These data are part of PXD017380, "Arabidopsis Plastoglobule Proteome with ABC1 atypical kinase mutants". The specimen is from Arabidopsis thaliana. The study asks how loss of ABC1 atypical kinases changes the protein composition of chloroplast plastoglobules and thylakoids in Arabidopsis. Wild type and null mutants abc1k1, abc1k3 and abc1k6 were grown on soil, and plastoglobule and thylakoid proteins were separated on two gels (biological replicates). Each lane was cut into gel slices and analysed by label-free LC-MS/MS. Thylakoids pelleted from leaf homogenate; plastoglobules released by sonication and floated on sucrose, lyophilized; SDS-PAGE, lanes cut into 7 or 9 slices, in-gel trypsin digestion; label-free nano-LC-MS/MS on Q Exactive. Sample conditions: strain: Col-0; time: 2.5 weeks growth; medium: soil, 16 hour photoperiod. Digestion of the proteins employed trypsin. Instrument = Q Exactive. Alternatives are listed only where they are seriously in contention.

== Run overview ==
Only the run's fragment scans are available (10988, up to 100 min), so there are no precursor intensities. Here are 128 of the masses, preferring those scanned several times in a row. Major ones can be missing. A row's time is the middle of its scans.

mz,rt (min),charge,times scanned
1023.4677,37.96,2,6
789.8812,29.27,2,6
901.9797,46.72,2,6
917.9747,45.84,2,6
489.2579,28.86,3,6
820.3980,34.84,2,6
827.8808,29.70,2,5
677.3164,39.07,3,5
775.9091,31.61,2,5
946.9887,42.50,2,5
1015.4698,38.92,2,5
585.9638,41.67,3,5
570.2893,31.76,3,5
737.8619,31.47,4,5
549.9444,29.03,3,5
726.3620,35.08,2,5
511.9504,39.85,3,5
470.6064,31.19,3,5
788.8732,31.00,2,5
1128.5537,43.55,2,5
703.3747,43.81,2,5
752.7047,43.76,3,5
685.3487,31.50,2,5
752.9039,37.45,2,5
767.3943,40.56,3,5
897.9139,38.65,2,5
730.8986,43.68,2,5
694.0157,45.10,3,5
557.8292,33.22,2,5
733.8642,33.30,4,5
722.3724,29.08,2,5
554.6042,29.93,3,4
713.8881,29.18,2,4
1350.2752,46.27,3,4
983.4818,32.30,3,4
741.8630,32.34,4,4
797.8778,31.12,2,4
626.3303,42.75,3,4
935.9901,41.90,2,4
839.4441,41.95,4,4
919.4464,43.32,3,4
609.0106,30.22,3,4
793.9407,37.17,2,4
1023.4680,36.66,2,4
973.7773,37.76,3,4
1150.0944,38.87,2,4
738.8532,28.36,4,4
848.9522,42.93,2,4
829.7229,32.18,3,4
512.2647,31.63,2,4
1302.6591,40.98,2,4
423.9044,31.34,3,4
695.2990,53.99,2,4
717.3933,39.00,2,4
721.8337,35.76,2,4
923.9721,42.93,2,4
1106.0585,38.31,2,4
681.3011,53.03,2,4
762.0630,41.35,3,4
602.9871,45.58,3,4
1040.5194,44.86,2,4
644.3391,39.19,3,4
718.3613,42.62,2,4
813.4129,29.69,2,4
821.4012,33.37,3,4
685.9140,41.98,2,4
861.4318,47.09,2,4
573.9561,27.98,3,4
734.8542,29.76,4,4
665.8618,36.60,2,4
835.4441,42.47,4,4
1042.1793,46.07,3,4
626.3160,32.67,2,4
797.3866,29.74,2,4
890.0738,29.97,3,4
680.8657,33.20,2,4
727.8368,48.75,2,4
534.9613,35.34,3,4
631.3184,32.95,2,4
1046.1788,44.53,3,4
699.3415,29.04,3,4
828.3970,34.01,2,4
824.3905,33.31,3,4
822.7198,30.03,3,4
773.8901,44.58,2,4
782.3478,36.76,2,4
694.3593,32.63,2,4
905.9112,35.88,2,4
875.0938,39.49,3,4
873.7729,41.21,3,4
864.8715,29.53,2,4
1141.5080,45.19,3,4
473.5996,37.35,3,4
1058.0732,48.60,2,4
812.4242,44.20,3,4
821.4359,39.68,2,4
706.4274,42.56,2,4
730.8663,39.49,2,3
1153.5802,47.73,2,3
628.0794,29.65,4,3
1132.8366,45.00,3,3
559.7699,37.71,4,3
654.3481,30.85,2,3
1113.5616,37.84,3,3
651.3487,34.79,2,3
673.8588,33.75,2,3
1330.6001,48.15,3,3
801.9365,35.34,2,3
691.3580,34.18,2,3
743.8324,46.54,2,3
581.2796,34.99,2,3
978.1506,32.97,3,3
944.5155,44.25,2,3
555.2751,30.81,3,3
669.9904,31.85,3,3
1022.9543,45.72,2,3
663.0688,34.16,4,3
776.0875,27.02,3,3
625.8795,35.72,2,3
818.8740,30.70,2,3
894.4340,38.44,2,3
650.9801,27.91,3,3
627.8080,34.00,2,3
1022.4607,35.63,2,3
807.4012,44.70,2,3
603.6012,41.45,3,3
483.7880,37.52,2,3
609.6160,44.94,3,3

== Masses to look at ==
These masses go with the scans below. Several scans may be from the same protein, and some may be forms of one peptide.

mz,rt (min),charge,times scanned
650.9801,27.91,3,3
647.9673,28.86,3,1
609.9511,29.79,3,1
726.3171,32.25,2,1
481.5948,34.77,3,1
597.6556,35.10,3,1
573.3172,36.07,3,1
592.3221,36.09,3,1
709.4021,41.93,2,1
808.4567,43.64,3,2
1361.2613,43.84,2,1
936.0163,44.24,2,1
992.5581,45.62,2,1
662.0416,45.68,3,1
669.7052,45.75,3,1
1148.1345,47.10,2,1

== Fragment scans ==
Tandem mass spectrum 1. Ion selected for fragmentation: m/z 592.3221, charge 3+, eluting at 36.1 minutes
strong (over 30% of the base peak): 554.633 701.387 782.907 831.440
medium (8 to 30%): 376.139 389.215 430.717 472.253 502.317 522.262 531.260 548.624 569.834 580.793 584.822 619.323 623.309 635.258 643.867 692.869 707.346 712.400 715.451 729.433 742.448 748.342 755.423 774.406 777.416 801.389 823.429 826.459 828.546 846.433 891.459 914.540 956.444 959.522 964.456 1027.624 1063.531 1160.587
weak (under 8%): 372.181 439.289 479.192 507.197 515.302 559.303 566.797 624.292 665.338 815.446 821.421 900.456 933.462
Peak identities: [(389.22, "y_4"), (729.43, "y_7"), (914.54, "y_8"), (1027.62, "y_9"), (643.87, "y_11 2+"), (701.39, "y_12 2+"), (782.91, "y_13 2+"), (831.44, "y_14 2+"), (748.34, "b_6"), (372.18, "y_4-NH3"), (712.40, "y_7-NH3"), (569.83, "y_10-NH3 2+"), (692.87, "y_12-NH3 2+"), (774.41, "y_13-NH3 2+"), (777.42, "b_13-H2O 2+")]
Peptide call: IPYDMQLK(cam)QVLANGK [0.90]

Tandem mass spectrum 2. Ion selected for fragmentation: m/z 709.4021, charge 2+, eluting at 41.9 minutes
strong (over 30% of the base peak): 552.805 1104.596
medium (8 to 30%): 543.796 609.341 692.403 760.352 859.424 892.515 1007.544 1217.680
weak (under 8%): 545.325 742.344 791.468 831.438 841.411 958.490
Peak identities: [(545.33, "y_5"), (692.40, "y_6"), (791.47, "y_7"), (892.52, "y_8"), (1007.54, "y_9"), (1104.60, "y_10"), (552.81, "y_10 2+"), (1217.68, "y_11"), (609.34, "y_11 2+"), (543.80, "y_10-H2O 2+")]
Peptide call: TVLPDTVFEAVVK [0.99]

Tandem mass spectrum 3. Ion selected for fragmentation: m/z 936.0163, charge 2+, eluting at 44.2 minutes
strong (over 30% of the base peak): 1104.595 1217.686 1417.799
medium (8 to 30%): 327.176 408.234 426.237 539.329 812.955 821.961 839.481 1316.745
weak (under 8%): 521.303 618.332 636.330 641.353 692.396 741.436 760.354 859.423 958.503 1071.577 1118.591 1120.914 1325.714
Against scan 2, the neutral mass is about 453.23 Da heavier. Shared peaks include that scan's y_6, y_10 and y_11.
Peak identities: [(692.40, "y_6"), (1104.60, "y_10"), (1217.69, "y_11"), (1316.75, "y_12"), (1417.80, "y_13"), (821.96, "y_15 2+"), (812.96, "y_15-H2O 2+"), (636.33, "b_6-H2O"), (426.24, "internal VPQT")]
Peptide call: EVPQTVLPDTVFEAVVK [0.90]

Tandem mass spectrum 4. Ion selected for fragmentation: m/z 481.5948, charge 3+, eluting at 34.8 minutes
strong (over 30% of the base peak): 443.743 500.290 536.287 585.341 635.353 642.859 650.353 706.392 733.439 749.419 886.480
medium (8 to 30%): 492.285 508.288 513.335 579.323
Peak identities: [(579.32, "y_5"), (650.35, "y_6"), (749.42, "y_7"), (886.48, "y_8"), (443.74, "y_8 2+"), (500.29, "y_9 2+"), (585.34, "y_11 2+"), (642.86, "y_12 2+")]
Peptide call: SADGLLHVAFTPSK [0.99]

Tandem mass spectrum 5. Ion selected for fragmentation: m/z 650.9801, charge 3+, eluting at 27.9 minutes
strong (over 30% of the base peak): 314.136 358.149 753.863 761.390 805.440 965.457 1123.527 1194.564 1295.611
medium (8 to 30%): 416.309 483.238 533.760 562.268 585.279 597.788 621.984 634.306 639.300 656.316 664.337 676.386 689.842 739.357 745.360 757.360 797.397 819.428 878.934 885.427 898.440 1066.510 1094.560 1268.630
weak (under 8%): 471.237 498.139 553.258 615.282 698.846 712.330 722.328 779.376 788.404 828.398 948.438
Peak identities: [(676.39, "y_5"), (965.46, "y_7"), (483.24, "y_7 2+"), (1066.51, "y_8"), (533.76, "y_8 2+"), (1123.53, "y_9"), (562.27, "y_9 2+"), (1194.56, "y_10"), (597.79, "y_10 2+"), (1295.61, "y_11"), (797.40, "y_14 2+"), (878.93, "y_15 2+"), (358.15, "b_3"), (471.24, "b_4"), (585.28, "b_5"), (656.32, "b_6"), (757.36, "b_7"), (828.40, "b_8"), (885.43, "b_9"), (788.40, "y_6-NH3"), (948.44, "y_7-NH3"), (553.26, "y_9-H2O 2+"), (639.30, "b_6-NH3"), (739.36, "b_7-H2O")]
Peptide call: GHYLNATAGTC(cam)EEMIKR [0.50]; or GHYLNATAGTC(cam)EEMLKR [0.50]
Probable co-eluting peptide: SPEIQQSSPVHPPEYQK (3+), giving b_3 314.14, y_5 664.34, y_6 761.39, y_7 898.44, y_9 1094.56, y_11 1268.63

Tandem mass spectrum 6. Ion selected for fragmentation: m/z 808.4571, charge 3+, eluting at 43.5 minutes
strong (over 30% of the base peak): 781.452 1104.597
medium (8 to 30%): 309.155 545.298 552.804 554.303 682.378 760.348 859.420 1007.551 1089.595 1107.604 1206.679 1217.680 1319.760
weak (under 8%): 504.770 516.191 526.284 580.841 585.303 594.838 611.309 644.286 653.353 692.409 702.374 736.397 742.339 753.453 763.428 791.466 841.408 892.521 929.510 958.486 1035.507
Relative to scan 3, this peptide measures about 552.33 Da heavier. Recurring here: scan 3's y_6, y_10 and y_11.
Peak identities: [(692.41, "y_6"), (791.47, "y_7"), (892.52, "y_8"), (1007.55, "y_9"), (1104.60, "y_10"), (552.80, "y_10 2+"), (1217.68, "y_11"), (682.38, "b_6"), (781.45, "b_7"), (1107.60, "b_10"), (554.30, "b_10 2+"), (1206.68, "b_11"), (1319.76, "b_12"), (1089.60, "b_20 2+"), (763.43, "b_7-H2O"), (545.30, "b_10-H2O 2+"), (594.84, "b_11-H2O 2+"), (753.45, "a_7"), (653.35, "internal PVDIEV")]
Peptide call: KPVDIEVPQTVLPDTVFEAVVK [0.90]

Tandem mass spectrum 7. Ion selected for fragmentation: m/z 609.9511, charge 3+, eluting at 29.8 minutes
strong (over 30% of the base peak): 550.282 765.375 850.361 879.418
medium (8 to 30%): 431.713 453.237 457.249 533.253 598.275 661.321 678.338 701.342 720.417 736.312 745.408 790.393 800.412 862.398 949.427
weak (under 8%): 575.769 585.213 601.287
Peak identities: [(550.28, "y_4"), (678.34, "y_5"), (765.38, "y_6"), (879.42, "y_7"), (736.31, "b_6"), (850.36, "b_7"), (949.43, "b_8"), (533.25, "y_4-NH3"), (661.32, "y_5-NH3"), (862.40, "y_7-NH3")]
Peptide call: FTKDDENVNSQPFMR [0.99]

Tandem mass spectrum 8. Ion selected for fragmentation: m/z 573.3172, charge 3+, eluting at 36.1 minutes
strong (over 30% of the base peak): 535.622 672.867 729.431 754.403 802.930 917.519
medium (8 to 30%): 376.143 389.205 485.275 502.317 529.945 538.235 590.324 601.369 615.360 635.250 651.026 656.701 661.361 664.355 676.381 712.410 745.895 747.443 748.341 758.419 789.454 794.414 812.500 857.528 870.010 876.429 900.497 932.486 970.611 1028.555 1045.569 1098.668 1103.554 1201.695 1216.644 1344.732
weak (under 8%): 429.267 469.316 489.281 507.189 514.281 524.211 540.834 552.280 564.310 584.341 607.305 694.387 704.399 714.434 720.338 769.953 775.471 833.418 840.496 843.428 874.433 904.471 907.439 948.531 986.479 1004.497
Compared with scan 1, the neutral mass is about 57.01 Da lighter. The peaks in common include scan 1's b_6 and y_7. Moved by the same mass, divided by the ion's charge: scan 1's y_8 to 857.53, y_9 to 970.61, y_11 2+ to 615.36, y_12 2+ to 672.87, y_13 2+ to 754.40.
Peak identities: [(601.37, "y_6"), (729.43, "y_7"), (857.53, "y_8"), (429.27, "y_8 2+"), (970.61, "y_9"), (1098.67, "y_10"), (615.36, "y_11 2+"), (1344.73, "y_12"), (672.87, "y_12 2+"), (754.40, "y_13 2+"), (802.93, "y_14 2+"), (535.62, "y_14 3+"), (748.34, "b_6"), (1216.64, "b_10"), (485.28, "y_5-NH3"), (584.34, "y_6-NH3"), (712.41, "y_7-NH3"), (840.50, "y_8-NH3"), (664.36, "y_12-NH3 2+"), (745.90, "y_13-NH3 2+"), (794.41, "y_14-NH3 2+"), (720.34, "a_6"), (469.32, "internal LKQV"), (635.25, "internal PYDMQ")]
Peptide call: IPYDMQLKQVLANGK [0.99]

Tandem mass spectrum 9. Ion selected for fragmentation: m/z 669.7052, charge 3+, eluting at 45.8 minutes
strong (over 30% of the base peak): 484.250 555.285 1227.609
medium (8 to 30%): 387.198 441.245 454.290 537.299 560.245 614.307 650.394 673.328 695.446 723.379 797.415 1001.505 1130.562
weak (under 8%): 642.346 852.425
Peak identities: [(387.20, "y_3"), (484.25, "y_4"), (555.29, "y_5"), (797.42, "y_7"), (1001.51, "y_9"), (1130.56, "y_10"), (1227.61, "y_11"), (614.31, "y_11 2+"), (441.25, "b_5"), (537.30, "b_6-NH3"), (650.39, "b_7-NH3")]
Peptide call: NVGAVLILPEGFELAPPDR [0.90]

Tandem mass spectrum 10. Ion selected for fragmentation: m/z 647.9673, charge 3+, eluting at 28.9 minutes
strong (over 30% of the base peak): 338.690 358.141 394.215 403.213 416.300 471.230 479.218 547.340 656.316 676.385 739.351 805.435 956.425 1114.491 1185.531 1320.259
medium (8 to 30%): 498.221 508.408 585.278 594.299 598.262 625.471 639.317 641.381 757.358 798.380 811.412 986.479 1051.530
Peak identities: [(416.30, "y_3"), (547.34, "y_4"), (676.39, "y_5"), (338.69, "y_5 2+"), (805.44, "y_6"), (403.21, "y_6 2+"), (956.43, "y_7"), (1114.49, "y_9"), (1185.53, "y_10"), (471.23, "b_4"), (585.28, "b_5"), (656.32, "b_6"), (757.36, "b_7"), (986.48, "b_10"), (394.22, "y_6-H2O 2+"), (739.35, "b_7-H2O")]
Peptide call: GHYLNATAGTC(triox)EEMIKR [0.45]; or GHYLNATAGTC(triox)EEMLKR [0.45]

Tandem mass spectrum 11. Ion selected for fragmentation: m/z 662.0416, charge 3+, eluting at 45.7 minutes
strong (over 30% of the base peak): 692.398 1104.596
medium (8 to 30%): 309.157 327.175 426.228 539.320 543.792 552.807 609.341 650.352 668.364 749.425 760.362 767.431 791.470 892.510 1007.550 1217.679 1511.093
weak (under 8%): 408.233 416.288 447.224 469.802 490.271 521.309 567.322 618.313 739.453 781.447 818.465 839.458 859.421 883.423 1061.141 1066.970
Compared with scan 3, this peptide measures about 113.08 Da heavier. Shared peaks include that scan's y_6, y_10 and y_11.
Peak identities: [(416.29, "y_4"), (692.40, "y_6"), (791.47, "y_7"), (892.51, "y_8"), (1007.55, "y_9"), (1104.60, "y_10"), (552.81, "y_10 2+"), (1217.68, "y_11"), (609.34, "y_11 2+"), (567.32, "b_5"), (668.36, "b_6"), (767.43, "b_7"), (543.79, "y_10-H2O 2+"), (650.35, "b_6-H2O"), (749.43, "b_7-H2O"), (539.32, "a_5"), (447.22, "internal VFEA")]
Peptide call: IEVPQTVLPDTVFEAVVK [0.99]

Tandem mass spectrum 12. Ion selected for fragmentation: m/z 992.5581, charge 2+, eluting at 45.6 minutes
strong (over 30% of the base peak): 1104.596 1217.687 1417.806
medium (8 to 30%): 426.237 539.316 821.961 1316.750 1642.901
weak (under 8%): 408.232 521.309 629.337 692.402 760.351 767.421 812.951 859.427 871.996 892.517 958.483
The same neutral mass as scan 11, at another charge and at about the same time. Recurring here: that scan's b_7, y_6, y_8, y_10 and y_11.
Peak identities: [(692.40, "y_6"), (892.52, "y_8"), (1104.60, "y_10"), (1217.69, "y_11"), (1316.75, "y_12"), (1417.81, "y_13"), (1642.90, "y_15"), (821.96, "y_15 2+"), (767.42, "b_7"), (812.95, "y_15-H2O 2+"), (426.24, "internal VPQT")]
Peptide call: IEVPQTVLPDTVFEAVVK [0.90]

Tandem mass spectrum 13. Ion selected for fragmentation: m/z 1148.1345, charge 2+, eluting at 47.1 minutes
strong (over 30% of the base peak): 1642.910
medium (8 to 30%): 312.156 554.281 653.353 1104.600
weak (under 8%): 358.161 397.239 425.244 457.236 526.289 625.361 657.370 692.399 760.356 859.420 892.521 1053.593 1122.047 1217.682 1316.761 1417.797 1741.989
Compared with scan 6, the neutral mass is about 128.10 Da lighter. The peaks in common include that scan's y_6, y_8, y_10 and y_11. Shifted by that mass: that scan's b_6 to 554.28 (b_5 here), b_7 to 653.35 (b_6 here).
Peak identities: [(692.40, "y_6"), (892.52, "y_8"), (1104.60, "y_10"), (1217.68, "y_11"), (1316.76, "y_12"), (1417.80, "y_13"), (1642.91, "y_15"), (1741.99, "y_16"), (312.16, "b_3"), (425.24, "b_4"), (554.28, "b_5"), (653.35, "b_6"), (526.29, "a_5"), (625.36, "a_6"), (358.16, "internal DIE")]
Peptide call: PVDIEVPQTVLPDTVFEAVVK [0.99]

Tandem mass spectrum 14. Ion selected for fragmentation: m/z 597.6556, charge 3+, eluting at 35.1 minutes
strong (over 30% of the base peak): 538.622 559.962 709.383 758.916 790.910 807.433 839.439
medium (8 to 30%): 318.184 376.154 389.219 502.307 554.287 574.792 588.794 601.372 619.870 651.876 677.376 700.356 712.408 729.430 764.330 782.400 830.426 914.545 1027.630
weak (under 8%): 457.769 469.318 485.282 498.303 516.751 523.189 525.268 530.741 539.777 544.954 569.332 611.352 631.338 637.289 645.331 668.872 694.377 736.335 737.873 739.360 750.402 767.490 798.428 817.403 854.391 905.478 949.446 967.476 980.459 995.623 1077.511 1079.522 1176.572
Against scan 1, the neutral mass is about 16.00 Da heavier. Shared peaks include that scan's y_4, y_7, y_8 and y_9. Moved by the same mass, divided by the ion's charge: scan 1's b_6 to 764.33, y_11 2+ to 651.88, y_12 2+ to 709.38, y_13 2+ to 790.91, y_14 2+ to 839.44.
Peak identities: [(318.18, "y_3"), (389.22, "y_4"), (502.31, "y_5"), (601.37, "y_6"), (729.43, "y_7"), (914.55, "y_8"), (457.77, "y_8 2+"), (1027.63, "y_9"), (651.88, "y_11 2+"), (709.38, "y_12 2+"), (790.91, "y_13 2+"), (839.44, "y_14 2+"), (559.96, "y_14 3+"), (764.33, "b_6"), (645.33, "b_10 2+"), (485.28, "y_5-NH3"), (712.41, "y_7-NH3"), (619.87, "y_11-CH4SO 2+"), (677.38, "y_12-CH4SO 2+"), (758.92, "y_13-CH4SO 2+"), (782.40, "y_13-NH3 2+"), (830.43, "y_14-H2O 2+"), (736.34, "a_6"), (376.15, "internal PYD"), (523.19, "internal PYDM(ox)")]
Peptide call: IPYDM(ox)QLK(cam)QVLANGK [0.90]

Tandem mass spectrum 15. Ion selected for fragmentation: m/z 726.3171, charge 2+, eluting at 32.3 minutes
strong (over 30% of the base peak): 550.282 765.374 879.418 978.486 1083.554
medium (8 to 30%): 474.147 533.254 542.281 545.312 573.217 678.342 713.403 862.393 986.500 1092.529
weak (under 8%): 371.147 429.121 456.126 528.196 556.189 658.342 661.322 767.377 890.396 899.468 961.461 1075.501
Compared with scan 7, this peptide measures about 376.21 Da lighter. Shared peaks include scan 7's y_4, y_5, y_6 and y_7. Shifted by that mass: that scan's b_7 to 474.15 (b_4 here), b_8 to 573.22 (b_5 here).
Peak identities: [(550.28, "y_4"), (678.34, "y_5"), (765.37, "y_6"), (879.42, "y_7"), (978.49, "y_8"), (1092.53, "y_9"), (474.15, "b_4"), (573.22, "b_5"), (533.25, "y_4-NH3"), (862.39, "y_7-NH3"), (961.46, "y_8-NH3"), (1075.50, "y_9-NH3"), (556.19, "b_5-NH3")]
Peptide call: DDENVNSQPFMR [0.99]

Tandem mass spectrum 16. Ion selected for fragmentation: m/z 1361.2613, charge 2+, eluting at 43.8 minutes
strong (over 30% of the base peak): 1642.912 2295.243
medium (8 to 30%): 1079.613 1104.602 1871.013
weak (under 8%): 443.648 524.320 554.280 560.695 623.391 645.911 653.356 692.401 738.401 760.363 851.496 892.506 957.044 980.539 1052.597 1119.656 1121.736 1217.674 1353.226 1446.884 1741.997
Relative to scan 6, the neutral mass is about 298.16 Da heavier. Shared peaks include that scan's y_6, y_8, y_10 and y_11. Moved by the same mass: that scan's b_6 to 980.54 (b_9 here), b_7 to 1079.61 (b_10 here).
Peak identities: [(692.40, "y_6"), (892.51, "y_8"), (1104.60, "y_10"), (1217.67, "y_11"), (1642.91, "y_15"), (1742.00, "y_16"), (1871.01, "y_17"), (2295.24, "y_21"), (524.32, "b_5"), (623.39, "b_6"), (738.40, "b_7"), (851.50, "b_8"), (980.54, "b_9"), (1079.61, "b_10"), (554.28, "internal PVDIE")]
Peptide call: LANKPVDIEVPQTVLPDTVFEAVVK [0.90]

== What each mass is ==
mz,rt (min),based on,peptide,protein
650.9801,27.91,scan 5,GHYLNATAGTC(cam)EEMIKR (I or L uncertain),rbcL (or a close relative)
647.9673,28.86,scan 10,GHYLNATAGTC(triox)EEMIKR (I or L uncertain),rbcL (or a close relative)
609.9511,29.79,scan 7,FTKDDENVNSQPFMR,rbcL (or a close relative)
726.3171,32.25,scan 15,DDENVNSQPFMR,rbcL (or a close relative)
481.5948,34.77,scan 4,SADGLLHVAFTPSK,UROS
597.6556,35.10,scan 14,IPYDM(ox)QLK(cam)QVLANGK,petA
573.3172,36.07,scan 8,IPYDMQLKQVLANGK,petA
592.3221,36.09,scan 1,IPYDMQLK(cam)QVLANGK,petA
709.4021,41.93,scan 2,TVLPDTVFEAVVK,petA
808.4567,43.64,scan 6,KPVDIEVPQTVLPDTVFEAVVK,petA
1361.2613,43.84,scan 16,LANKPVDIEVPQTVLPDTVFEAVVK,petA
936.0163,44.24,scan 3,EVPQTVLPDTVFEAVVK,petA
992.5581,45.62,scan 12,IEVPQTVLPDTVFEAVVK,petA
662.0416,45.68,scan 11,IEVPQTVLPDTVFEAVVK,petA
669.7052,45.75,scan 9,NVGAVLILPEGFELAPPDR,petA
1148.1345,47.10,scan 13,PVDIEVPQTVLPDTVFEAVVK,petA

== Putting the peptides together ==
- Scans 1, 2, 3, 6, 8, 9, 11, 12, 13, 14 and 16: 8 peptides of Cytochrome f (petA, P56771). These scans cover residues 61-100 and 105-123 of its 320 residues.
- Scans 5, 7, 10 and 15: 3 peptides of Ribulose bisphosphate carboxylase large chain (rbcL, O03042). These scans cover residues 199-213 and 237-253 of its 479 residues. Each could also come from a close relative.